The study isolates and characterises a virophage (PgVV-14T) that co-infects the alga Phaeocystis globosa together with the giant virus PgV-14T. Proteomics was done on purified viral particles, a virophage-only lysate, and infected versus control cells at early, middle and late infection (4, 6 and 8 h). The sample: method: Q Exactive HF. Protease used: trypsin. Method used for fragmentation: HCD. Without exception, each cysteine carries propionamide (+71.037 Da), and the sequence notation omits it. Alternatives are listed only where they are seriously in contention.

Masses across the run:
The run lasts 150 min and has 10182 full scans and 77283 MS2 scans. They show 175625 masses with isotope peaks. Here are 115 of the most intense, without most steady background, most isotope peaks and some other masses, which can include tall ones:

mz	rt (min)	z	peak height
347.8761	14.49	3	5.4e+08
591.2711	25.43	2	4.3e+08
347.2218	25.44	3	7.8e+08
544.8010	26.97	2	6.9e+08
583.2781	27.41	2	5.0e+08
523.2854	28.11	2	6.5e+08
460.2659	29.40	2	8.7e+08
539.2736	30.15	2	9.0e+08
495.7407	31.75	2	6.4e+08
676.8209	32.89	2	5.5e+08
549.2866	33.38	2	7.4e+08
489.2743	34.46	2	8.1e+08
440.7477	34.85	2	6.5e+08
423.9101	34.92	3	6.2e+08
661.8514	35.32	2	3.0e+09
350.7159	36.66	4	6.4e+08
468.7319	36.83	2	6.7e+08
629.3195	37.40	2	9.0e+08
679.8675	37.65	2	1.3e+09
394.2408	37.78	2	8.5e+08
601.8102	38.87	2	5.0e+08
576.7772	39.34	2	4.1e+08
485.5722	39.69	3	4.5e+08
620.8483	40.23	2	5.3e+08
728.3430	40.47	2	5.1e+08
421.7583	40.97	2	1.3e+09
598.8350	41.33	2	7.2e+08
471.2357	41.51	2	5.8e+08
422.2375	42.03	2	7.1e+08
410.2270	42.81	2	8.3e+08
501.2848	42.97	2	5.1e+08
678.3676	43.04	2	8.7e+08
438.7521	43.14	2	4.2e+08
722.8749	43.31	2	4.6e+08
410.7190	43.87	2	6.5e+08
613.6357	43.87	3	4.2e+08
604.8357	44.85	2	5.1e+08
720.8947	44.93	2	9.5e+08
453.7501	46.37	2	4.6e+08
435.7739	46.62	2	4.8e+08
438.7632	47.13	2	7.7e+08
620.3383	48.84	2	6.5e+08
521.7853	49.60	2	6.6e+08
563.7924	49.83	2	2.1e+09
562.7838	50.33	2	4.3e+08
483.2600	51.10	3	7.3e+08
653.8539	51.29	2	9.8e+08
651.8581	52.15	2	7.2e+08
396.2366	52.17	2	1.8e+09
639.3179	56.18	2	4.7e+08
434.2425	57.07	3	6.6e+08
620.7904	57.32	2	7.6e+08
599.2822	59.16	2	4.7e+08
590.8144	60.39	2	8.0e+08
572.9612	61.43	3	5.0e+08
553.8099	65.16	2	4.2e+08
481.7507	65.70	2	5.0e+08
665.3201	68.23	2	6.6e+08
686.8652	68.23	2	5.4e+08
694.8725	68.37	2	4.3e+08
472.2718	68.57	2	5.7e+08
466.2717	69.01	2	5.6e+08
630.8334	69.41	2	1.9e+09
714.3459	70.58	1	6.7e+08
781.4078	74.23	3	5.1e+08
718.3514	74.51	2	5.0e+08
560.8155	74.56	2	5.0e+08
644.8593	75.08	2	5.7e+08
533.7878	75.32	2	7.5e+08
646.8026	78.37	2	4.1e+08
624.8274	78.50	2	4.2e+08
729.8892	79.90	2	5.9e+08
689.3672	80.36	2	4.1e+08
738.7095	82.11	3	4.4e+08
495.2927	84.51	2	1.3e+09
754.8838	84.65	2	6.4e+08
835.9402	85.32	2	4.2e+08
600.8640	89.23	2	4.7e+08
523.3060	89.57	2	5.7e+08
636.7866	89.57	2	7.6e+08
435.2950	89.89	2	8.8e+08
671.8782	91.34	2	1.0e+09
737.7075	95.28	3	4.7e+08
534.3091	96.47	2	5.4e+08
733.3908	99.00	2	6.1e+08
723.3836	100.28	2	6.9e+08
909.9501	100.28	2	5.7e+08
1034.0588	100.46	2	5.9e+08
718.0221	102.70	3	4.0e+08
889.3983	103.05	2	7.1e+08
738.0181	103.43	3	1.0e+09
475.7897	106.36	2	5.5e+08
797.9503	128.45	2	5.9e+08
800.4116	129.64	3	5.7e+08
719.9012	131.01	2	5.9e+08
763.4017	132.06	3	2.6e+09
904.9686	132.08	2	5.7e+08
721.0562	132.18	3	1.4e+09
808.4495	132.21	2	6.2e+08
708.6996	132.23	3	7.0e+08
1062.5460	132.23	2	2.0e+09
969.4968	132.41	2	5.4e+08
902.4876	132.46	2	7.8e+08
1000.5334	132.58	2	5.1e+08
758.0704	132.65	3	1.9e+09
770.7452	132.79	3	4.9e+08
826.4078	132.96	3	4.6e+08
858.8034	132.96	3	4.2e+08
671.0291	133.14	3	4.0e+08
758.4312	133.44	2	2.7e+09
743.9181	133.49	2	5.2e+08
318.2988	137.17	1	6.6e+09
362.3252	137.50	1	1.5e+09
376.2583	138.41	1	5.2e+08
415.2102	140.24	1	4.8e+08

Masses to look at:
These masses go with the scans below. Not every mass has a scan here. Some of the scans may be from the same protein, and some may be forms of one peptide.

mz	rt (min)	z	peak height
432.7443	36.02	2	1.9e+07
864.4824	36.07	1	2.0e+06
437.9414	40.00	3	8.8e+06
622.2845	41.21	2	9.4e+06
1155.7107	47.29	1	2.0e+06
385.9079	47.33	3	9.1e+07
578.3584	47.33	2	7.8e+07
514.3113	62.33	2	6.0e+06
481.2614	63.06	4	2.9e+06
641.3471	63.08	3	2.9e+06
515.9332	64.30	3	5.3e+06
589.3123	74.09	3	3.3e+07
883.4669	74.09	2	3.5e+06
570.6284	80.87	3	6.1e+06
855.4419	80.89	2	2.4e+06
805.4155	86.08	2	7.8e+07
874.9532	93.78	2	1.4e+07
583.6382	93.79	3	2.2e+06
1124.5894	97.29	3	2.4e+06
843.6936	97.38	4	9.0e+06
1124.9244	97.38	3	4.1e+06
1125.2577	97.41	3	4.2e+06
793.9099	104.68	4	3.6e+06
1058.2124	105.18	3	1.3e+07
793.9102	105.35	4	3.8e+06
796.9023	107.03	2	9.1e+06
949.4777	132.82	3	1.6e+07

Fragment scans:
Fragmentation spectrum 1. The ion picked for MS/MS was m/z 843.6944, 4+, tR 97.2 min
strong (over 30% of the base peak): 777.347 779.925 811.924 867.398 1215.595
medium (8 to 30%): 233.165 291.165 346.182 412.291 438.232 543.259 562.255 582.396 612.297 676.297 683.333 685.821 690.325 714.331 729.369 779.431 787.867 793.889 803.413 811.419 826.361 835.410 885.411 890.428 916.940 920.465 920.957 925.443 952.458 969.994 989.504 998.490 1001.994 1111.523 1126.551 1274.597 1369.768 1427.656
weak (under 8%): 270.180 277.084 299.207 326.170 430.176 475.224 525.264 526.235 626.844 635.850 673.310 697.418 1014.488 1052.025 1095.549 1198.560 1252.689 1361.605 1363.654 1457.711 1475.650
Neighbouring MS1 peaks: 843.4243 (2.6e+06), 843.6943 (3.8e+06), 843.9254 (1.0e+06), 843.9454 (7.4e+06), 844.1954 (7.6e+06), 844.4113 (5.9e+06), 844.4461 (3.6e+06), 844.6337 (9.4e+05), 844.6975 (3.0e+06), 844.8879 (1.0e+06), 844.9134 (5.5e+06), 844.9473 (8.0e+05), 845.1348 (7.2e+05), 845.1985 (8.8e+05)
Fragment annotation: y16 2+ 867.398; y11 1215.595; y7 777.347; y19 2+ 1001.994; y18 2+ 952.458; y6 676.297; y8 890.428; b6 582.396; y5 562.255; y17 2+ 916.940; y14 2+ 729.369; y19-CH4SO 2+ 969.994; y3 346.182; y15 2+ 793.889; y16-CH4SO 2+ 835.410; b4 412.291; y18-CH4SO 2+ 920.465; b14 1369.768; y9 989.504; b13-H2O 1252.689; b13 2+ 635.850; b13-H2O 2+ 626.844; y14 1457.711; y11-NH3 1198.560; b3 299.207; b7 697.418; internal-M(ox)E 277.084; internal-PEV 326.170; y4 475.224; internal-VIG 270.180
Top hit: AKVIGIDLGTTNSVVAVM(ox)EGGKPEVITNSEGNR (near certain, 99%)
From: Chaperone protein DnaK (dnaK, R9ZRZ3, Phaeocystis globosa)

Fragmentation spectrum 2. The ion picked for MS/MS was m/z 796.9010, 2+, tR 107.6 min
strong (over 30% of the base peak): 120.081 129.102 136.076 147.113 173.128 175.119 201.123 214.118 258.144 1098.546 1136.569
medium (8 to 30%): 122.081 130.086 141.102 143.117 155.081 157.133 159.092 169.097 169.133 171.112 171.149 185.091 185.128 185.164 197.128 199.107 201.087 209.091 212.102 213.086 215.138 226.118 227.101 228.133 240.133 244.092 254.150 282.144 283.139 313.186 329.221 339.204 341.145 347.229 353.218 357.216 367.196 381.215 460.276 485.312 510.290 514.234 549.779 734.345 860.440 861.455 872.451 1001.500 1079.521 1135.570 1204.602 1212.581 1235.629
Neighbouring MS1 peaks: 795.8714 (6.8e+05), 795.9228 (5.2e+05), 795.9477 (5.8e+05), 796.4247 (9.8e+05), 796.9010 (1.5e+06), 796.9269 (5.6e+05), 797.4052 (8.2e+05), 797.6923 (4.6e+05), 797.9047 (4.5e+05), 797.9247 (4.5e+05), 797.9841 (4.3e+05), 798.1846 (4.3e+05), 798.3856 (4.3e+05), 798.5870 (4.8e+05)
Fragment annotation: y1-H2O 129.102; y9 1098.546; immonium F 120.081; immonium Y 136.076; y1 147.113; a4 353.218; y1-NH3 130.086; b3 282.144; a3 254.150; y10 1212.581; y3-H2O 329.221; y7 872.451; y9 2+ 549.779; b4 381.215; y4 510.290; a2 155.081; internal-NPE 341.145; internal-VVN 313.186; y3 347.229; y8 1001.500
Top hit: (pyro)-QAVVNPENTFYSIK (near certain, 99%)
From: Chaperone protein DnaK (dnaK, R9ZRZ3, Phaeocystis globosa)

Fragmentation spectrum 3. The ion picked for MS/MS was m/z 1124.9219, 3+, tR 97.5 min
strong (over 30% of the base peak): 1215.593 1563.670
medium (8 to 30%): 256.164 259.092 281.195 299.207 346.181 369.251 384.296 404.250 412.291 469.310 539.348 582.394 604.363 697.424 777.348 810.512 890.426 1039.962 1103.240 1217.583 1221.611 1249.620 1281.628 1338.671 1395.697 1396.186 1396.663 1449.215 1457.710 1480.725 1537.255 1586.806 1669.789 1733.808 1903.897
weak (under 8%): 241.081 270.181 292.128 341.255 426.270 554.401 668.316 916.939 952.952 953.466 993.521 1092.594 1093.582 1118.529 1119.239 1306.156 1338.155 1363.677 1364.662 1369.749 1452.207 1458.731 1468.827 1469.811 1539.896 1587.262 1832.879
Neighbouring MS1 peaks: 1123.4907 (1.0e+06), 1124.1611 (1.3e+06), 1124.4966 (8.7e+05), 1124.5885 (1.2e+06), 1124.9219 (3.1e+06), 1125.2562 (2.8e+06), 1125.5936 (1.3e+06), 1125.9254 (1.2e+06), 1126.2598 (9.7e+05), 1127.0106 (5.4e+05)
Fragment annotation: y11 1215.593; b3 299.207; b6 582.394; y25 2+ 1281.628; b7 697.424; y29 2+ 1480.725; b4 412.291; y7 777.348; b8 810.512; b3-H2O 281.195; y15 1586.806; y27 2+ 1395.697; y14 1457.710; y16 1733.808; y8 890.426; y18 1903.897; b5 469.310; y25-CH4SO 2+ 1249.620; a4 384.296; y3 346.181; y30 2+ 1537.255; internal-VIG 270.181; b15 1468.827; y10 1118.529; b16 1539.896; b14 1369.749; a6 554.401; y17 2+ 916.939; y26-CH4SO 2+ 1306.156; y28 2+ 1452.207; internal-KVI 341.255; y26 2+ 1338.155; y17 1832.879; y27-CH4SO 2+ 1363.677
Top hit: AKVIGIDLGTTNSVVAVM(ox)EGGKPEVITNSEGNR via the M+1 peak (near certain, 99%)
From: Chaperone protein DnaK (dnaK, R9ZRZ3, Phaeocystis globosa)

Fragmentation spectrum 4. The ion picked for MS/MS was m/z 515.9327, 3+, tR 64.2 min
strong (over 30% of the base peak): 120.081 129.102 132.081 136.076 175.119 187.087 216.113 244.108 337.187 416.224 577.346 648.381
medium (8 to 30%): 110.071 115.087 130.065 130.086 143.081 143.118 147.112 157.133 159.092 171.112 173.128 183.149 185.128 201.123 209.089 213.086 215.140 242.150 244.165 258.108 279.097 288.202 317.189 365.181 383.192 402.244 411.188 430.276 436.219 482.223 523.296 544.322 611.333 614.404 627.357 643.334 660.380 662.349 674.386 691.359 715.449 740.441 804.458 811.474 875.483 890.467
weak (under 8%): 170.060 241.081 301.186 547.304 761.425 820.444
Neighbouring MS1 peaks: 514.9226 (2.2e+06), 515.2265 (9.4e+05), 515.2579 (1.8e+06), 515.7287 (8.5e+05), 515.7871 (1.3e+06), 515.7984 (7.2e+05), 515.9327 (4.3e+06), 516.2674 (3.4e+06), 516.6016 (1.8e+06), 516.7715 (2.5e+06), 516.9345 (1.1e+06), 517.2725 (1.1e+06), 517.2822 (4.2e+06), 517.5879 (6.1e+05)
Fragment annotation: a2 216.113; y4 416.224; b2 244.108; y1 175.119; y5 544.322; y6-CH4SO 627.357; immonium W 159.092; y6 691.359; y8 875.483; y12-NH3 2+ 643.334; internal-GLA 242.150; y7-CH4SO 740.441; y10 2+ 523.296
Top hit: GWQEGLALM(ox)KPGSR (near certain, 99%)
From: peptidylprolyl isomerase (PANT1444_LOCUS14885, A0A7S0EZY9, Phaeocystis antarctica)

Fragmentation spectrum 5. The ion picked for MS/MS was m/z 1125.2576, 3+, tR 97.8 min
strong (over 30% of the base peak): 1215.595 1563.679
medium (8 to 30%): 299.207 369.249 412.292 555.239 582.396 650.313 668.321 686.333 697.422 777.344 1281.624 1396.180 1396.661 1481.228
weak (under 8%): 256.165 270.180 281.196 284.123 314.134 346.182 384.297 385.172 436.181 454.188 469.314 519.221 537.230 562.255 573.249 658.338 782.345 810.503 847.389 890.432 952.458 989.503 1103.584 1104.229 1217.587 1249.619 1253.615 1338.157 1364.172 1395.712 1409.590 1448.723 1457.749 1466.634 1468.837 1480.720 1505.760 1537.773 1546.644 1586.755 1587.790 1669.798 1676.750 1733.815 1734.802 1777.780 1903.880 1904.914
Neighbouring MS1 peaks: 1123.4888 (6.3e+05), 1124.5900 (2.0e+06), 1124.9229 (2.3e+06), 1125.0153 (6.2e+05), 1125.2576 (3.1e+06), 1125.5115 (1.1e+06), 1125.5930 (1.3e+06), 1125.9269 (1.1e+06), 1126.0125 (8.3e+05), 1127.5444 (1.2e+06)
Fragment annotation: y11 1215.595; b3 299.207; b6 582.396; y29 2+ 13C 1481.228; internal-VVAV 369.249; b4 412.292; b7 697.422; y7 777.344; y25 2+ 1281.624; y14 1457.749; b3-H2O 281.196; b5 469.314; y3 346.182; b8 810.503; y8 890.432; y18 1903.880; y29 2+ 1480.720; y15 1586.755; y25-CH4SO 2+ 1249.619; y9 989.503; b15 1468.837; a4 384.297; y26 2+ 1338.157; internal-VIG 270.180; y5 562.255; y18 2+ 952.458; y16 1733.815
Top hit: AKVIGIDLGTTNSVVAVM(ox)EGGKPEVITNSEGNR via the M+2 peak (near certain, 99%)
From: Chaperone protein DnaK (dnaK, R9ZRZ3, Phaeocystis globosa)

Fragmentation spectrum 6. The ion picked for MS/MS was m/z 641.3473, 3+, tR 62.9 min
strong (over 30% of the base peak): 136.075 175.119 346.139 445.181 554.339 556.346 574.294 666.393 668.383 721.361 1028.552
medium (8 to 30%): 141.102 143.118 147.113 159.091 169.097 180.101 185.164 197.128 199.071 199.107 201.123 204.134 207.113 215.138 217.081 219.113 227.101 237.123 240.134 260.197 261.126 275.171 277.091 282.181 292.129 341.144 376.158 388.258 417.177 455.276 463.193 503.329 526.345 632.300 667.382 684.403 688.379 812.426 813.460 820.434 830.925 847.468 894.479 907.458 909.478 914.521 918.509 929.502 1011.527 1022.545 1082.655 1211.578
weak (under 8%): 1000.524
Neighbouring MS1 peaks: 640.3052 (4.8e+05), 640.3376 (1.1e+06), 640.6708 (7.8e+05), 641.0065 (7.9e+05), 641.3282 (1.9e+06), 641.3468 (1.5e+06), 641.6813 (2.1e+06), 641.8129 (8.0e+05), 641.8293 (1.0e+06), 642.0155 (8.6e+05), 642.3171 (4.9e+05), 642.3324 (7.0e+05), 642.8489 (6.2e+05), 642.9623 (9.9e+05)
Fragment annotation: b6 668.383; y1 175.119; immonium Y 136.075; y8 1028.552; y5 666.393; b5 554.339; y6 813.460; b4 455.276; b8 894.479; y4 503.329; internal-NPE 341.144; y8-NH3 1011.527; a5 526.345
Top hit: RQAVVNPENTFYSIKR (near certain, 99%)
From: Chaperone protein DnaK (dnaK, R9ZRZ3, Phaeocystis globosa)

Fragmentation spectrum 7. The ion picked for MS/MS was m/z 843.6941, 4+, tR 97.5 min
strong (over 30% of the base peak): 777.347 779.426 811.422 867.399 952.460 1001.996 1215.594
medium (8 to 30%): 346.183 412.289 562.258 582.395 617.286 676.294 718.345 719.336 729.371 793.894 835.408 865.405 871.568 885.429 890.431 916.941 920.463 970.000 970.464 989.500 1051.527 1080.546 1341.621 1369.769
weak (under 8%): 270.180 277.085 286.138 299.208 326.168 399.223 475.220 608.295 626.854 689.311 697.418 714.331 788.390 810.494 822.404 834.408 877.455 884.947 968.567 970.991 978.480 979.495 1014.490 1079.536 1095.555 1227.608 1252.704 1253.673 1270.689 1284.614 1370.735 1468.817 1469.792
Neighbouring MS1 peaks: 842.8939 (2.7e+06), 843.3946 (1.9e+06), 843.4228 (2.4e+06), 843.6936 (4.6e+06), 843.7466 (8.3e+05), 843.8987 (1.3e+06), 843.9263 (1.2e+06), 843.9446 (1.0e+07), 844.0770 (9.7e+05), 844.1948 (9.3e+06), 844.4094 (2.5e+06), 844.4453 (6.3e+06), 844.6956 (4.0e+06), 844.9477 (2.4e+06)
The same precursor as scan 1 and at about the same time. Recurring here: scan 1's y9, y11, y14 2+, y15 2+, y16 2+, y17 2+, y18 2+ and y19 2+.
Fragment annotation: y11 1215.594; y16 2+ 867.399; y7 777.347; y19 2+ 1001.996; y18 2+ 952.460; y6 676.294; y8 890.431; y17 2+ 916.941; b6 582.395; y19-CH4SO 2+ 970.000; y5 562.258; y18-CH4SO 2+ 920.463; y14 2+ 729.371; y3 346.183; y16-CH4SO 2+ 835.408; y15 2+ 793.894; b4 412.289; b14 1369.769; y9 989.500; y20 2+ 1051.527; y17-CH4SO 2+ 884.947; b13-H2O 2+ 626.854; internal-M(ox)E 277.085; b13-H2O 1252.704; b3 299.208; b13-NH3 1253.673; b13 1270.689; b7 697.418; y11 2+ 608.295; b10 968.567; internal-GID 286.138; internal-PEV 326.168; internal-VIG 270.180; y4 475.220; internal-IGID 399.223; b15 1468.817; b8 810.494
Top hit: AKVIGIDLGTTNSVVAVM(ox)EGGKPEVITNSEGNR (near certain, 99%)
From: Chaperone protein DnaK (dnaK, R9ZRZ3, Phaeocystis globosa)

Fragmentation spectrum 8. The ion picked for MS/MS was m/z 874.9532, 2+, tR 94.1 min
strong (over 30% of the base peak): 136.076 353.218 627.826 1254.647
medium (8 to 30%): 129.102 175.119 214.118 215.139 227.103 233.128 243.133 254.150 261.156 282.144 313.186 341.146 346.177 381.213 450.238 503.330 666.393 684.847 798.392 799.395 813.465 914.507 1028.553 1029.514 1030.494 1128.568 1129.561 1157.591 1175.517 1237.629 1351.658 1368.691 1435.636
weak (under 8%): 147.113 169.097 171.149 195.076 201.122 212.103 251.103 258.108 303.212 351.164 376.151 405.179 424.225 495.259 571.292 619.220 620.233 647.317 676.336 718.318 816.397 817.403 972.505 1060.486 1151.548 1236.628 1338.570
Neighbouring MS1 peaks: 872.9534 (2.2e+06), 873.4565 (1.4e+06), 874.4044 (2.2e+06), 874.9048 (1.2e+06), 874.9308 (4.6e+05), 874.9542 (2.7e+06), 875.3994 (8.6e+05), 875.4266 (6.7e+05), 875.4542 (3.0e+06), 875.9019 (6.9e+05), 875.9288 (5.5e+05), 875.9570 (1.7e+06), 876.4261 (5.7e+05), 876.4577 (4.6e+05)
Relative to scan 2, the neutral mass is about 156.10 Da heavier. Shared peaks include scan 2's b3 and b4. Moved by the same mass: scan 2's y1 to 303.212 (y2 here), y3 to 503.330 (y4 here), y4 to 666.393 (y5 here), y7 to 1028.553 (y8 here), y8 to 1157.591 (y9 here).
Fragment annotation: y10 1254.647; y10 2+ 627.826; a4 353.218; immonium Y 136.076; y11 1368.691; b4 381.213; y1 175.119; internal-VN 214.118; y8 1028.553; b3 282.144; a3 254.150; y6 813.465; y11 2+ 684.847; y7 914.507; internal-NPE 341.146; internal-PE 227.103; y5 666.393; y4 503.330; y10-NH3 1237.629; y11-NH3 1351.658; internal-VVN 313.186; y9 1157.591; y2 303.212; y11-NH3 2+ 676.336; b5 495.259; internal-YS 251.103; internal-SI 201.122; internal-NP 212.103; y10-H2O 1236.628
Top hit: (pyro)-QAVVNPENTFYSIKR (near certain, 99%)
From: Chaperone protein DnaK (dnaK, R9ZRZ3, Phaeocystis globosa)

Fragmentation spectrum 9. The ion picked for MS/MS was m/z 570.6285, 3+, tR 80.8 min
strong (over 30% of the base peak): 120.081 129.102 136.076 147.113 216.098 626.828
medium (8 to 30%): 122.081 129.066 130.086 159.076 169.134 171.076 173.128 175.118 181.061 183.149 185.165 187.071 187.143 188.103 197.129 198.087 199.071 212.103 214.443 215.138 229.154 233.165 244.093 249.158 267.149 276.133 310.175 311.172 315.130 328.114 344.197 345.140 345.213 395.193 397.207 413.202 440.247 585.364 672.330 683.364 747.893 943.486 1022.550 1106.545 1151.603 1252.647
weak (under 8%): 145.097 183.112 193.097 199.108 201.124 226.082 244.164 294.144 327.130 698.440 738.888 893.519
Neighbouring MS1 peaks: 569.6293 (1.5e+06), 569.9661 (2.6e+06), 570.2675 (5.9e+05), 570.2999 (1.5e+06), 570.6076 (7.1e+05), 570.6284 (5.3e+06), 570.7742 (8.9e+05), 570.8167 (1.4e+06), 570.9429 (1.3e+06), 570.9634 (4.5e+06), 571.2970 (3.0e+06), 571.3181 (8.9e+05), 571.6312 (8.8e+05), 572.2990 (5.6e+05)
Fragment annotation: y1-H2O 129.102; immonium Y 136.076; b2 216.098; y1 147.113; y10 2+ 626.828; y1-NH3 130.086; b2-NH3 199.071; y2 310.175; b3 345.140; b3-NH3 328.114; y3 397.207; y12 2+ 747.893; y11 2+ 683.364; y10 1252.647; a2 188.103; y9 1151.603; b2-H2O 198.087; y12-H2O 2+ 738.888; y3 2+ 199.108; y7 893.519; b3-H2O 327.130
Top hit: TNEITEELRQVSYK (near certain, 99%)
From: Chaperone protein DnaK (dnaK, R9ZRZ3, Phaeocystis globosa)

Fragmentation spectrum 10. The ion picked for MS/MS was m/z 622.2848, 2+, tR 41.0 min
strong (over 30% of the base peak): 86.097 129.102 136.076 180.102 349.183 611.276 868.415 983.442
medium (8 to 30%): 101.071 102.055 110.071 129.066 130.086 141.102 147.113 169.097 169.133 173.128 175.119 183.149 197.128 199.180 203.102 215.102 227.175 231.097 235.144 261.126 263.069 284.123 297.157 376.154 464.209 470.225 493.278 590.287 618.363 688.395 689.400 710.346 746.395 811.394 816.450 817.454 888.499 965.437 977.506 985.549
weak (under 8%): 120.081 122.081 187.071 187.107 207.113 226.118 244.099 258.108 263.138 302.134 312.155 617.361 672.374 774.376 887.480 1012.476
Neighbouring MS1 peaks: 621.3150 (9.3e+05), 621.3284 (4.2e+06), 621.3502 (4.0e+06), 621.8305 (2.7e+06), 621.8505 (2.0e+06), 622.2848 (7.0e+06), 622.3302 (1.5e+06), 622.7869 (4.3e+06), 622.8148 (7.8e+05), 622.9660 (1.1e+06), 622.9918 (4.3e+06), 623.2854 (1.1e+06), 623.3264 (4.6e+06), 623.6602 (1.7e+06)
Fragment annotation: immonium L/I 86.097; y9 983.442; y8 868.415; y5 611.276; y3 349.183; y6 710.346; y1 175.119; b2 261.126; b5-CH4SO 470.225; b2-CH4SO 197.128; y4 464.209; y7 811.394; p-CH4SO 2+ 590.287; y9-H2O 965.437; b3 376.154; immonium F 120.081; b3-CH4SO 312.155
Top hit: LM(ox)DGTVFDSSR (near certain, 99%)
From: peptidylprolyl isomerase (PANT1444_LOCUS14885, A0A7S0EZY9, Phaeocystis antarctica)

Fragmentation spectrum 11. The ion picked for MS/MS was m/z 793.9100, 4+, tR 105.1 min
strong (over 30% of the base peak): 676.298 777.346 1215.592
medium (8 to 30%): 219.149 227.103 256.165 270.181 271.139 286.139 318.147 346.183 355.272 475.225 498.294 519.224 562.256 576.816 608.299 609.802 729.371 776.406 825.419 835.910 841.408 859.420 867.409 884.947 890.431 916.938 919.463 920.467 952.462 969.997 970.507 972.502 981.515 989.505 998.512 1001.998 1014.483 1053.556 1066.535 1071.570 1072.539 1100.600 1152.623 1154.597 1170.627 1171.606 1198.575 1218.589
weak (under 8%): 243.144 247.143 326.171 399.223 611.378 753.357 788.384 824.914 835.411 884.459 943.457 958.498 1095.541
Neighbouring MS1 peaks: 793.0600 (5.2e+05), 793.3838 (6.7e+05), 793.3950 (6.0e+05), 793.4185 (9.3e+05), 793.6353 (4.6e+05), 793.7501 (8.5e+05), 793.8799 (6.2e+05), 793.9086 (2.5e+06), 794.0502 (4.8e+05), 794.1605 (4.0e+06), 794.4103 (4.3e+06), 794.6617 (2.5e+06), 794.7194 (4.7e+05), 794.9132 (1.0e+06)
Relative to scan 7, the neutral mass is about 199.14 Da lighter. The peaks in common include that scan's y9, y11, y11 2+, y14 2+, y16 2+, y17 2+, y18 2+ and y19 2+. Moved by the same mass: that scan's b7 to 498.294 (b5 here), b13 to 1071.570 (b11 here), b14 to 1170.627 (b12 here).
Fragment annotation: y11 1215.592; y7 777.346; y6 676.298; b11-H2O 1053.556; y16 2+ 867.409; b3 270.181; y19 2+ 1001.998; y8 890.431; y5 562.256; y18 2+ 952.462; b11 1071.570; b20-H2O 2+ 970.507; y3 346.183; b5 498.294; y17 2+ 916.938; b12 1170.627; y19-CH4SO 2+ 969.997; internal-GID 286.139; y18-CH4SO 2+ 920.467; b12-H2O 1152.623; y4 475.225; y9 989.505; y14 2+ 729.371; y17-CH4SO 2+ 884.947; y16-CH4SO 2+ 13C 835.910; internal-AVM(ox) 318.147; y11-NH3 1198.575; y11 2+ 608.299; internal-PE 227.103; y16-CH4SO 2+ 835.411; internal-GGK 243.144; internal-PEV 326.171; internal-IGID 399.223; b6 611.378; y18-H2O 2+ 943.457
Top hit: VIGIDLGTTNSVVAVM(ox)EGGKPEVITNSEGNR (near certain, 99%)
From: Chaperone protein DnaK (dnaK, R9ZRZ3, Phaeocystis globosa)

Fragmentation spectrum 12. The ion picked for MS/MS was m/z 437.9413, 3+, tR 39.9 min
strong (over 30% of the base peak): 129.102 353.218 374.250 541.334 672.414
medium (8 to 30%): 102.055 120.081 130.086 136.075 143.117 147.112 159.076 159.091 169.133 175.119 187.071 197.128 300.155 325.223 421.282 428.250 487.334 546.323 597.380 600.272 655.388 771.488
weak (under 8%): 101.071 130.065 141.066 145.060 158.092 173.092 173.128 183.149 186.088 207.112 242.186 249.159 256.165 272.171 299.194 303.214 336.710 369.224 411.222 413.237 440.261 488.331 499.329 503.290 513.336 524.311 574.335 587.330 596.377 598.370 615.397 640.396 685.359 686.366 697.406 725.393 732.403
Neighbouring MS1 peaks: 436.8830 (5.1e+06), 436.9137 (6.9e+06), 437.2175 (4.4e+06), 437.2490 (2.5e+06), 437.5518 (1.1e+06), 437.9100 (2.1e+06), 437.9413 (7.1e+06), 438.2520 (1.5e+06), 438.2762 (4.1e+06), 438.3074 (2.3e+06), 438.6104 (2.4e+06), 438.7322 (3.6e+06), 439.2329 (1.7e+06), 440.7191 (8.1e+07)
Fragment annotation: y6 672.414; b5 541.334; y3 374.250; y1 175.119; y4 487.334; internal-GEL 300.155; immonium E 102.055; y6-NH3 655.388; b4 428.250; y7 771.488; y5 615.397; immonium Q 101.071; y9 2+ 499.329; b4-NH3 411.222; b5-NH3 524.311; y6 2+ 336.710; y2 303.214; b6 640.396; y5-NH3 598.370; internal-GELL 413.237; a5 513.336; y1-NH3 158.092
Top hit: KGELLVGQIAKR (near certain, 99%)
From: Chaperone protein DnaK (dnaK, R9ZRZ3, Phaeocystis globosa)

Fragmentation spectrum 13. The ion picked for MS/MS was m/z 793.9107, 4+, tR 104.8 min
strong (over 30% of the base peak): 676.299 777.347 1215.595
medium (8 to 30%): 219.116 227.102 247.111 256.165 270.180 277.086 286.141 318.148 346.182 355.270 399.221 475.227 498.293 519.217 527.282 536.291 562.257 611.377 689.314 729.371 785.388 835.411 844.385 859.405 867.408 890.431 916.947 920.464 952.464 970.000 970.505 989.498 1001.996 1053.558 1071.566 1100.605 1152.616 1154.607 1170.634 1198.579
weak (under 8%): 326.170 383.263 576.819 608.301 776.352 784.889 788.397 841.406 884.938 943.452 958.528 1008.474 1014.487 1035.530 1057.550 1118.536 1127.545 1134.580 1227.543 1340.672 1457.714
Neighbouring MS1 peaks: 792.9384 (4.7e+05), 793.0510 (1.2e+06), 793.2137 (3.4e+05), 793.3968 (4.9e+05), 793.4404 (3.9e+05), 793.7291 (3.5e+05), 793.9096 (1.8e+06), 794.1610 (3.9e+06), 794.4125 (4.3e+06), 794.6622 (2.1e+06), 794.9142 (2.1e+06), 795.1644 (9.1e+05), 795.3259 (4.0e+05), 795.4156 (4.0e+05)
Same precursor as scan 11 and at about the same time. The peaks in common include scan 11's y9, y11, y11 2+, y14 2+, y16 2+, y17 2+, y18 2+ and y19 2+.
Fragment annotation: y11 1215.595; y7 777.347; y6 676.299; y16 2+ 867.408; y8 890.431; y18 2+ 952.464; y19 2+ 1001.996; b3 270.180; b11-H2O 1053.558; y5 562.257; b11 1071.566; y3 346.182; b20-H2O 2+ 970.505; y17 2+ 916.947; internal-GID 286.141; b5 498.293; y18-CH4SO 2+ 920.464; y9 989.498; y14 2+ 729.371; b12 1170.634; a4 355.270; b12-H2O 1152.616; y16-CH4SO 2+ 835.411; y4 475.227; y19-CH4SO 2+ 970.000; internal-IGID 399.221; internal-PE 227.102; internal-VM(ox) 247.111; y11-NH3 1198.579; y15-H2O 2+ 13C 785.388; internal-M(ox)E 277.086; internal-AVM(ox) 318.148; internal-VM(ox)-CO 219.116; b6 611.377; b4 383.263; y18-H2O 2+ 943.452; y17-CH4SO 2+ 884.938; y15-H2O 2+ 784.889; internal-PEV 326.170; y11 2+ 608.301; y10 1118.536
Top hit: VIGIDLGTTNSVVAVM(ox)EGGKPEVITNSEGNR (near certain, 99%)
From: Chaperone protein DnaK (dnaK, R9ZRZ3, Phaeocystis globosa)

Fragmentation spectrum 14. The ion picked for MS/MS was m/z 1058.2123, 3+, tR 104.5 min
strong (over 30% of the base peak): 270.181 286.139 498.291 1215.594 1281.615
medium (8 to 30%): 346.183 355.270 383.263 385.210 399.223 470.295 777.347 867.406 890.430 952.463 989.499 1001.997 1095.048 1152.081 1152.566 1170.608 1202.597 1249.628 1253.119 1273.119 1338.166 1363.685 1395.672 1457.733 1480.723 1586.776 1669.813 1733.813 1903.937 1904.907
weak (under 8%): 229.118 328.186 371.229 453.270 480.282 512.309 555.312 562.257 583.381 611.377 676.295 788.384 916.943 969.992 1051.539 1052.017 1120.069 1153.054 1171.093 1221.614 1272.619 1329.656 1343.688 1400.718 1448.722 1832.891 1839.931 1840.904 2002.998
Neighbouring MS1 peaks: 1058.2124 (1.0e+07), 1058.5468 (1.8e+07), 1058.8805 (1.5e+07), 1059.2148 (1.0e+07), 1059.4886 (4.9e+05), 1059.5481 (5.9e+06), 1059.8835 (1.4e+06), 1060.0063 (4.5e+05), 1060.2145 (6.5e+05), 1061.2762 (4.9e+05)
Same neutral mass as scan 13, at another charge and at about the same time. The peaks in common include scan 13's y7, y8, y9, y11, y16 2+, y17 2+, y18 2+ and y19 2+.
Fragment annotation: y11 1215.594; b3 270.181; y25 2+ 1281.615; b5 498.291; internal-GID 286.139; a4 355.270; internal-IGID 399.223; y27 2+ 1395.672; y7 777.347; y14 1457.733; y23 2+ 1202.597; y25-CH4SO 2+ 1249.628; y19 2+ 1001.997; y16 1733.813; y8 890.430; y26 2+ 1338.166; y18 2+ 952.463; y29 2+ 1480.723; y25-NH3 2+ 1273.119; y16-CH4SO 1669.813; y18 1903.937; y21 2+ 1095.048; y24 2+ 1253.119; y27-CH4SO 2+ 1363.685; y3 346.183; y15 1586.776; y22 2+ 1152.081; y16 2+ 867.406; y9 989.499; a5 470.295; b4 383.263; internal-ID 229.118; y13 1400.718; y17 1832.891; b5-H2O 480.282; y5 562.257; y25-H2O 2+ 1272.619; y17 2+ 916.943; a6 583.381; y6 676.295; y12 1343.688; y20 2+ 1051.539; y19-CH4SO 2+ 969.992; y19 2002.998; y26-NH3 2+ 1329.656; y22-CH4SO 2+ 1120.069; b6 611.377
Top hit: VIGIDLGTTNSVVAVM(ox)EGGKPEVITNSEGNR (near certain, 99%)
From: Chaperone protein DnaK (dnaK, R9ZRZ3, Phaeocystis globosa)

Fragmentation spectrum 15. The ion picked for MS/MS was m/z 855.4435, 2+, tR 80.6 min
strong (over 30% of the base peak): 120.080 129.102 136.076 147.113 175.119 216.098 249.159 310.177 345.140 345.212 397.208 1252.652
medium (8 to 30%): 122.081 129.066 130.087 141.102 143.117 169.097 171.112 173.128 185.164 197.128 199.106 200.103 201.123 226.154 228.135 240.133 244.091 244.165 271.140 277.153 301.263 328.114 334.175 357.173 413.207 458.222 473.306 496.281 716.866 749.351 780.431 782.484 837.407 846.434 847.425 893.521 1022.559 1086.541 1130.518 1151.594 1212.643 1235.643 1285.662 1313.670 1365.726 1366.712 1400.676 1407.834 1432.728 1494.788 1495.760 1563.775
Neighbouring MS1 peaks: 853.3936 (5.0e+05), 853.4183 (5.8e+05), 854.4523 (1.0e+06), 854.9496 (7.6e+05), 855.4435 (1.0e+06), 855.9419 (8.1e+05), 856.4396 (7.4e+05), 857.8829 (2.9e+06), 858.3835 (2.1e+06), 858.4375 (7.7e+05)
Same neutral mass as scan 9, in a different charge state and at about the same time. Shared peaks include that scan's b2, b3, y1, y2, y3, y7, y9 and y10.
Fragment annotation: y1-H2O 129.102; b3 345.140; immonium Y 136.076; y10 1252.652; y1 147.113; b2 216.098; y3 397.208; y2 310.177; p-H2O 2+ 846.434; b11 1313.670; y9 1151.594; y1-NH3 130.087; y11 1365.726; b12 1400.676; y8 1022.559; y6 780.431; b9 1086.541; b4 458.222; b13 1563.775; y12 1494.788; internal-NE 244.091; b3-NH3 328.114; y10-NH3 1235.643; internal-QV 228.135; y7 893.521; y4 496.281
Top hit: TNEITEELRQVSYK (very likely, 90%)
From: Chaperone protein DnaK (dnaK, R9ZRZ3, Phaeocystis globosa)

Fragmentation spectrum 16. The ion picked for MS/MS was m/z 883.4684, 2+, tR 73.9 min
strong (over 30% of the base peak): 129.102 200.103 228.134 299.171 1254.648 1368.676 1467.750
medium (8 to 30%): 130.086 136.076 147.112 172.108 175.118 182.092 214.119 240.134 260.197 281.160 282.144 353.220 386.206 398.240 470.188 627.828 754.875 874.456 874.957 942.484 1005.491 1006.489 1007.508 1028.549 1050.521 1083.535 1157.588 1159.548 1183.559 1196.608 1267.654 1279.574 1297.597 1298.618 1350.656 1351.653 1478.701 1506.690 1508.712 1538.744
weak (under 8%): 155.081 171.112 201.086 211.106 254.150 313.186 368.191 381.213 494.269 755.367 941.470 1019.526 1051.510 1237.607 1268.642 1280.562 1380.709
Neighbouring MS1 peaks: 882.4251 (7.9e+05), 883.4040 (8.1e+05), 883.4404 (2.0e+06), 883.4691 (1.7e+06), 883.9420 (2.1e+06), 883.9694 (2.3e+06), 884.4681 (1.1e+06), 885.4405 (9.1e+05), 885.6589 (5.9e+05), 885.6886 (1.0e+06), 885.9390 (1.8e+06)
Against scan 8, the neutral mass is about 17.03 Da heavier. Recurring here: scan 8's y1, y8, y9, y10, y10 2+ and y11. Shifted by that mass: that scan's b3 to 299.171, b4 to 398.240.
Fragment annotation: b3 299.171; y10 1254.648; y11 1368.676; b2 200.103; y12 1467.750; y1 175.118; p-NH3 2+ 874.957; b4 398.240; b3-NH3 282.144; y11-NH3 1351.653; p-H2O 2+ 874.456; b3-H2O 281.160; b2-H2O 182.092; a2 172.108; y10 2+ 627.828; y8 1028.549; y9 1157.588; internal-VN 214.119; immonium Y 136.076; b5-H2O 494.269; y10-NH3 1237.607; b4-NH3 381.213; internal-VVN 313.186; internal-AV 171.112
Top hit: QAVVNPENTFYSIKR (near certain, 99%)
From: Chaperone protein DnaK (dnaK, R9ZRZ3, Phaeocystis globosa)

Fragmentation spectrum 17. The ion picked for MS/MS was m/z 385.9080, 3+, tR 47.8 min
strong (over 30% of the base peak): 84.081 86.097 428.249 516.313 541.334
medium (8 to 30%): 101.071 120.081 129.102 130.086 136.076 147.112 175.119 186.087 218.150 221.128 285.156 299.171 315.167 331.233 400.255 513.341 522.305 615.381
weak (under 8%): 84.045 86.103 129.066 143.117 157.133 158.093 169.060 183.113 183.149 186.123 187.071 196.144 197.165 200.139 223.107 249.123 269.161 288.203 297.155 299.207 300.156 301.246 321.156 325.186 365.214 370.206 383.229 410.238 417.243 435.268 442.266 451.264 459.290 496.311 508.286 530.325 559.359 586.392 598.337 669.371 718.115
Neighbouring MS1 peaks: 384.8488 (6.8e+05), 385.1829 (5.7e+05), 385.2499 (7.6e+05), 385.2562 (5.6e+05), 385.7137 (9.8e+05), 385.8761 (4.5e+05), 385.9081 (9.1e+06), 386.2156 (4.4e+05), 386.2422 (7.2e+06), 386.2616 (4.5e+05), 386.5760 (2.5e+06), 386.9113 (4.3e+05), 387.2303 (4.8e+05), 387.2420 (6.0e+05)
Compared with scan 12, this peptide measures about 156.10 Da lighter. The peaks in common include that scan's b4 and b5. Moved by the same mass: scan 12's y2 to 147.112 (y1 here), y3 to 218.150 (y2 here), y4 to 331.233 (y3 here), y5 to 459.290 (y4 here), y6 to 516.313 (y5 here).
Fragment annotation: immonium L/I 86.097; y5 516.313; immonium K-NH3 84.081; b5 541.334; b4 428.249; internal-GQ 186.087; y1-H2O 129.102; y2 218.150; y6 615.381; y1 147.112; y3 331.233; a5 513.341; internal-GQI 299.171; internal-VGQ 285.156; immonium Q 101.071; b3 315.167; a4 400.255; y1-NH3 130.086; immonium E-H2O 84.045; internal-GE-H2O 169.060; b3-H2O 297.155; internal-GEL 300.156; b4-H2O 410.238; y2-H2O 200.139; b2 186.123; internal-GQIA 370.206; internal-GQ-CO 158.093; y4-NH3 442.266; y4 459.290; internal-GE 187.071
Top hit: KGELLVGQIAK (near certain, 99%)
From: Chaperone protein DnaK (dnaK, R9ZRZ3, Phaeocystis globosa)

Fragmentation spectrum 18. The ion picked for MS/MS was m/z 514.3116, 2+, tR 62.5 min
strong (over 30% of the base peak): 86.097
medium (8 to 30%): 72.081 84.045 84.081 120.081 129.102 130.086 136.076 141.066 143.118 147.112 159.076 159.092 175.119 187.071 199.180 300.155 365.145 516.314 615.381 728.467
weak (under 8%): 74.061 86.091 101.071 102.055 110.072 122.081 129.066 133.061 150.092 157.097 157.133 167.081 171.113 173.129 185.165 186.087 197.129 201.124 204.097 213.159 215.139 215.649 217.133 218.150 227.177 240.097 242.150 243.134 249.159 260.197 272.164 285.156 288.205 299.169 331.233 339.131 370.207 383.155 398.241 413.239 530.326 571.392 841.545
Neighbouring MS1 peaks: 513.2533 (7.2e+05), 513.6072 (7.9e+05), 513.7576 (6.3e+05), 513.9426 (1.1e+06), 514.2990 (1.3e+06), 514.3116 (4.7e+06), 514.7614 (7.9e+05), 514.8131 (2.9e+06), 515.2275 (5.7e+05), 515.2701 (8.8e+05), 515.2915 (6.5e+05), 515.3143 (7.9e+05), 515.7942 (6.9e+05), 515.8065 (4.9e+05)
Against scan 17, this peptide measures about 128.09 Da lighter. The peaks in common include that scan's y1, y2, y3, y5 and y6. Shifted by that mass: that scan's b3 to 187.071 (b2 here), b4 to 300.155 (b3 here), b5 to 413.239 (b4 here).
Fragment annotation: immonium L/I 86.097; y6 615.381; immonium V 72.081; b2 187.071; b3 300.155; y1-H2O 129.102; y5 516.314; immonium K-NH3 84.081; a2 159.076; y1 147.112; y7 728.467; y1-NH3 130.086; internal-LL-CO 199.180; immonium E-H2O 84.045; y2 218.150; immonium E 102.055; immonium Q 101.071; internal-VGQ 285.156; internal-LL 227.177; y3 331.233; internal-GQ 186.087; internal-LV-CO 185.165; y2-NH3 201.124; internal-LV 213.159; internal-QI 242.150; internal-VG 157.097; internal-GQIA 370.207; internal-LVGQ 398.241; y8 841.545; b4 413.239; internal-EL-CO 215.139; internal-GQI 299.169; internal-EL 243.134
Top hit: GELLVGQIAK (near certain, 99%)
From: Chaperone protein DnaK (dnaK, R9ZRZ3, Phaeocystis globosa)

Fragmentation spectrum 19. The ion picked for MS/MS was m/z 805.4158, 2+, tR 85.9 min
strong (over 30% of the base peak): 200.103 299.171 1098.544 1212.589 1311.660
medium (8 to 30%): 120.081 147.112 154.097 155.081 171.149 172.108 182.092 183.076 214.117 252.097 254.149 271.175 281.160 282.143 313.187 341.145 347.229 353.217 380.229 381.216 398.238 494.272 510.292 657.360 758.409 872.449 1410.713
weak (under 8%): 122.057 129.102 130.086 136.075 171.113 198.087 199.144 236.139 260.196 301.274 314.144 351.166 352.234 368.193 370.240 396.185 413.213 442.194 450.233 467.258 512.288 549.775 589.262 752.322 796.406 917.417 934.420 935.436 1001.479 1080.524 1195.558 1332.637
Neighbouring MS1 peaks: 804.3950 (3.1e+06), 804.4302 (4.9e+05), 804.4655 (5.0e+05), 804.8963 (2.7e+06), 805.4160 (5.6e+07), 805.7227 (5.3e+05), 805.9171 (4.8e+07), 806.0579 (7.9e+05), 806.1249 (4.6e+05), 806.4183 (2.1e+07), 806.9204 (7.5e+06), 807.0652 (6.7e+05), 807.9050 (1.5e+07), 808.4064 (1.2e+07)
Compared with scan 2, this peptide measures about 17.03 Da heavier. Shared peaks include scan 2's y1, y3, y4, y7, y9, y9 2+ and y10. Moved by the same mass: scan 2's b3 to 299.171, b4 to 398.238.
Fragment annotation: y9 1098.544; b3 299.171; b2 200.103; y10 1212.589; y11 1311.660; b2-H2O 182.092; b3-NH3 282.143; a2 172.108; b3-H2O 281.160; y4 510.292; y3 347.229; y1 147.112; internal-VN 214.117; b5-H2O 494.272; y7 872.449; b4-H2O 380.229; y5 657.360; b2-NH3 183.076; internal-VV-CO 171.149; b4-NH3 381.216; b4 398.238; a3 271.175; y12 1410.713; immonium F 120.081; internal-VVN 313.187; y6 758.409; internal-NPE 341.145; y10-NH3 1195.558; internal-PENTFY 752.322; internal-PENT 442.194; y2 260.196; y1-NH3 130.086; p-H2O 2+ 796.406; internal-AV 171.113; internal-VV 199.144; y1-H2O 129.102; y9 2+ 549.775; internal-PENTF 589.262; y9-H2O 1080.524; b5 512.288; immonium Y 136.075
Top hit: QAVVNPENTFYSIK (near certain, 99%)
From: Chaperone protein DnaK (dnaK, R9ZRZ3, Phaeocystis globosa)

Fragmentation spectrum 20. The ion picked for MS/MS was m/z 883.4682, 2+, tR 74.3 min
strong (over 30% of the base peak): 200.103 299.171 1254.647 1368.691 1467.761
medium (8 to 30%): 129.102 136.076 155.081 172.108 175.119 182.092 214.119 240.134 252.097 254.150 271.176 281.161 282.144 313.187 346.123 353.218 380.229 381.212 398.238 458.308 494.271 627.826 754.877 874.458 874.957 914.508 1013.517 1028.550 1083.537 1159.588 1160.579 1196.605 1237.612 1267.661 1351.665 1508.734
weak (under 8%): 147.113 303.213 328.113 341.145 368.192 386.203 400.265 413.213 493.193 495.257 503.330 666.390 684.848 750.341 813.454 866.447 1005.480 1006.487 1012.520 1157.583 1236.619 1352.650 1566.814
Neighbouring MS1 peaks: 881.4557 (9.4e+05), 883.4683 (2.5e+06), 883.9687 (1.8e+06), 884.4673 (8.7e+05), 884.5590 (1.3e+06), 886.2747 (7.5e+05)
Same precursor as scan 16 and at about the same time. The peaks in common include scan 16's b4, y1, y8, y9, y10, y10 2+, y11 and y12.
Fragment annotation: y10 1254.647; b3 299.171; y11 1368.691; b2 200.103; y12 1467.761; y1 175.119; p-NH3 2+ 874.957; b3-NH3 282.144; y10 2+ 627.826; p-H2O 2+ 874.458; y8 1028.550; a2 172.108; b3-H2O 281.161; b4 398.238; immonium Y 136.076; b2-H2O 182.092; internal-VN 214.119; b4-NH3 381.212; y11-NH3 1351.665; b4-H2O 380.229; b5-H2O 494.271; y10-NH3 1237.612; internal-VVN 313.187; a3 271.176; y7 914.508; b5-NH3 495.257; y6 813.454; y5 666.390; y13 1566.814; internal-NPE 341.145; y2 303.213; y11 2+ 684.848; y9 1157.583; y4 503.330
Top hit: QAVVNPENTFYSIKR (near certain, 99%)
From: Chaperone protein DnaK (dnaK, R9ZRZ3, Phaeocystis globosa)

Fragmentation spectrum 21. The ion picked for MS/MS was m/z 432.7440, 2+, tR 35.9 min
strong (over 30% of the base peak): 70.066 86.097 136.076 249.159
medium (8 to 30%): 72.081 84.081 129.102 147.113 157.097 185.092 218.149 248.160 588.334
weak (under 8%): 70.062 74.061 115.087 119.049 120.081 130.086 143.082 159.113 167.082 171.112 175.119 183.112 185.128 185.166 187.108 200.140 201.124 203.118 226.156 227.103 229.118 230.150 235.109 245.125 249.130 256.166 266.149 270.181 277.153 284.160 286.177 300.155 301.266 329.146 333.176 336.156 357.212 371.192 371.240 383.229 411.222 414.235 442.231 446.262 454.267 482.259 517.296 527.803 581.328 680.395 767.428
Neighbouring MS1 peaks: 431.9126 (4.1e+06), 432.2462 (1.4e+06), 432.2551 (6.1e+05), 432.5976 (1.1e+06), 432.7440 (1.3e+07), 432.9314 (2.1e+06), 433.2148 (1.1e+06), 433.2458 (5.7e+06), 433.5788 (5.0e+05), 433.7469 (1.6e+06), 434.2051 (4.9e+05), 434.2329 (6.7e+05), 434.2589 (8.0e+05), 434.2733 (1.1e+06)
Fragment annotation: immonium P 70.066; immonium Y 136.076; immonium K-NH3 84.081; y1-H2O 129.102; y1 147.113; immonium V 72.081; a2 157.097; b2 185.092; y2 248.160; b2-H2O 167.082; y1-NH3 130.086; y4 482.259; b3-H2O 266.149; y3 411.222; b3 284.160; y7 767.428; internal-SVVA 357.212; y5 581.328; immonium T 74.061; internal-SVV 286.177; internal-SV 187.108; a3 256.166; y6 680.395; internal-VVA 270.181; y2-H2O 230.150; internal-SV-CO 159.113; internal-VA 171.112; b4 383.229; internal-AYT 336.156; internal-AY 235.109; b5 454.267
Top hit: PSVVAYTK (near certain, 99%)
From: Chaperone protein DnaK (dnaK, R9ZRZ3, Phaeocystis globosa)

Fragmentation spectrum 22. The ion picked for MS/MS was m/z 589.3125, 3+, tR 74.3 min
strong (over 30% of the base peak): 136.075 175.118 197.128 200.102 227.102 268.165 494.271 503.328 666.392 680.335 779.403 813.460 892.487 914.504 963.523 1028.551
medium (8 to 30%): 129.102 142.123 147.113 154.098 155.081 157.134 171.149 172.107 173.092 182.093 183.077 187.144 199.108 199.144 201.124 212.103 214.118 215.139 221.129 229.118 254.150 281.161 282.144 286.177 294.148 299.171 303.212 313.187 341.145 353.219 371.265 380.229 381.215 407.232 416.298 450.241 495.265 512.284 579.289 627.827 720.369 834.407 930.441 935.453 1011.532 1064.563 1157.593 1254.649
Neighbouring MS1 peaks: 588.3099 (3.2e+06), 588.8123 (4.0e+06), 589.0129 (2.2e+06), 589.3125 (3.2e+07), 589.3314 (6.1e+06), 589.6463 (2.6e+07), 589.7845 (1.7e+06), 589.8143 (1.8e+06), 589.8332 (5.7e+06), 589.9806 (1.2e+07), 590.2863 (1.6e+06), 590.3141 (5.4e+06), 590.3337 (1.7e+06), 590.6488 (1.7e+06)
Same neutral mass as scan 20, in a different charge state and at about the same time. The peaks in common include that scan's y4, y5, y6, y7, y8, y9, y10 and y10 2+.
Fragment annotation: y5 666.392; y8 1028.551; b5-H2O 494.271; y1 175.118; y4 503.328; y6 813.460; y7 914.504; internal-PE 227.102; immonium Y 136.075; b2 200.102; b3 299.171; a2 172.107; internal-PE-CO 199.108; b2-H2O 182.093; internal-NPE 341.145; b3-NH3 282.144; y10 1254.649; internal-VN 214.118; y10 2+ 627.827; y9 1157.593; b3-H2O 281.161; b5 512.284; internal-NP 212.103; y8-NH3 1011.532; b7-H2O 720.369; b4-H2O 380.229; internal-VV-CO 171.149; internal-VVN 313.187; internal-SI 201.124; y3 416.298; b2-NH3 183.077; internal-VV 199.144; b8-H2O 834.407; y2 303.212; y6 2+ 407.232; b9-H2O 935.453; b4-NH3 381.215
Top hit: QAVVNPENTFYSIKR (near certain, 99%)
From: Chaperone protein DnaK (dnaK, R9ZRZ3, Phaeocystis globosa)

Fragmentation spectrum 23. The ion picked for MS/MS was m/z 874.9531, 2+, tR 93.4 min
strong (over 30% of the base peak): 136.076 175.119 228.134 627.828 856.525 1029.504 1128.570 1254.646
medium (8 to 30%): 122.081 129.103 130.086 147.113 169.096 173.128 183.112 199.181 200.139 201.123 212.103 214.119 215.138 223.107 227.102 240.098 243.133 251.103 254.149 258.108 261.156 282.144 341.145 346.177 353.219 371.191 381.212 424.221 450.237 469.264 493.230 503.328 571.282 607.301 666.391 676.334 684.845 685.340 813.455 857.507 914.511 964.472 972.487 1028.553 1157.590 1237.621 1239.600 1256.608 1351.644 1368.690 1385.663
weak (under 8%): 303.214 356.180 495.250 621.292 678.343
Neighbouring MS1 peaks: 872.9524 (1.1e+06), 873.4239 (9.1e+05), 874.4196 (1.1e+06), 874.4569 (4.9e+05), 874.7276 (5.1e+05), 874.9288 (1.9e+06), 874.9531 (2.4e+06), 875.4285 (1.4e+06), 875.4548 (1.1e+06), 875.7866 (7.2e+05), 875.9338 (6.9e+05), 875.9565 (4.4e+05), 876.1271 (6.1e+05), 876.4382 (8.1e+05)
Same precursor as scan 8. The peaks in common include scan 8's y6, y7, y8, y9, y10, y10 2+, y11 and y11 2+.
Fragment annotation: y10 1254.646; y10 2+ 627.828; immonium Y 136.076; y1 175.119; a4 353.219; y11 1368.690; b4 381.212; b3 282.144; y8 1028.553; a3 254.149; y7 914.511; y10-NH3 1237.621; y4 503.328; internal-NPE 341.145; y5 666.391; y11 2+ 684.845; y11-NH3 2+ 676.334; y6 813.455; y9 1157.590; y2 303.214; b5 495.250
Top hit: (pyro)-QAVVNPENTFYSIKR (near certain, 99%)
From: Chaperone protein DnaK (dnaK, R9ZRZ3, Phaeocystis globosa)
Looks chimeric with: YSIEQVGVSTNFYGGK, 2+, precursor 874.93. Ions: y1 147.113; b2 251.103; y3 261.156; y4 424.221; b4 493.230; b5 621.292; y10 1029.504; y11 1128.570; y13 1385.663

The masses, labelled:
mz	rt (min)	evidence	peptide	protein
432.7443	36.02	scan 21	PSVVAYTK	dnaK
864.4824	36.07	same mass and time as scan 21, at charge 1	PSVVAYTK	dnaK
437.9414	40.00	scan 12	KGELLVGQIAKR	dnaK
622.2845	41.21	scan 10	LM(ox)DGTVFDSSR	peptidylprolyl isomerase (A0A7S0EZY9)
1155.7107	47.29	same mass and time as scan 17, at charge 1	KGELLVGQIAK	dnaK
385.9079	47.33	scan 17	KGELLVGQIAK	dnaK
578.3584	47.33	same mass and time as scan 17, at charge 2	KGELLVGQIAK	dnaK
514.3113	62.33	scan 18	GELLVGQIAK	dnaK
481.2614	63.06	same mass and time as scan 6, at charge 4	RQAVVNPENTFYSIKR	dnaK
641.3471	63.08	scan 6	RQAVVNPENTFYSIKR	dnaK
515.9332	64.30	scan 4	GWQEGLALM(ox)KPGSR	peptidylprolyl isomerase (A0A7S0EZY9)
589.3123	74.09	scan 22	QAVVNPENTFYSIKR	dnaK
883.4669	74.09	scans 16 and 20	QAVVNPENTFYSIKR	dnaK
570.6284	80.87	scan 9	TNEITEELRQVSYK	dnaK
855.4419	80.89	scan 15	TNEITEELRQVSYK	dnaK
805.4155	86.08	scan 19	QAVVNPENTFYSIK	dnaK
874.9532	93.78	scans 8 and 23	(pyro)-QAVVNPENTFYSIKR	dnaK
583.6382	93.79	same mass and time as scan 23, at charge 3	(pyro)-QAVVNPENTFYSIKR	dnaK
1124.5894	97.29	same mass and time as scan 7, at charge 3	AKVIGIDLGTTNSVVAVM(ox)EGGKPEVITNSEGNR	dnaK
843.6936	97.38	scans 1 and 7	AKVIGIDLGTTNSVVAVM(ox)EGGKPEVITNSEGNR	dnaK
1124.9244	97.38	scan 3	AKVIGIDLGTTNSVVAVM(ox)EGGKPEVITNSEGNR via the M+1 peak	dnaK
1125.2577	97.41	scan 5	AKVIGIDLGTTNSVVAVM(ox)EGGKPEVITNSEGNR via the M+2 peak	dnaK
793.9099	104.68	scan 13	VIGIDLGTTNSVVAVM(ox)EGGKPEVITNSEGNR	dnaK
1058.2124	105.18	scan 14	VIGIDLGTTNSVVAVM(ox)EGGKPEVITNSEGNR	dnaK
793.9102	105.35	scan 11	VIGIDLGTTNSVVAVM(ox)EGGKPEVITNSEGNR	dnaK
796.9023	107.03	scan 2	(pyro)-QAVVNPENTFYSIK	dnaK
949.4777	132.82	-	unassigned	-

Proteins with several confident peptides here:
- Scans 1, 2, 3, 5, 6, 7, 8, 9, 11, 12, 13, 14, 15, 16, 17, 18, 19, 20, 21, 22 and 23: 10 peptides of Chaperone protein DnaK (dnaK, R9ZRZ3, Phaeocystis globosa). These scans cover residues 2-34, 37-71 and 77-90 of its 620 residues.
- Scans 4 and 10: 2 peptides of peptidylprolyl isomerase (PANT1444_LOCUS14885, A0A7S0EZY9, Phaeocystis antarctica). These scans cover residues 80-90 and 106-119 of its 163 residues.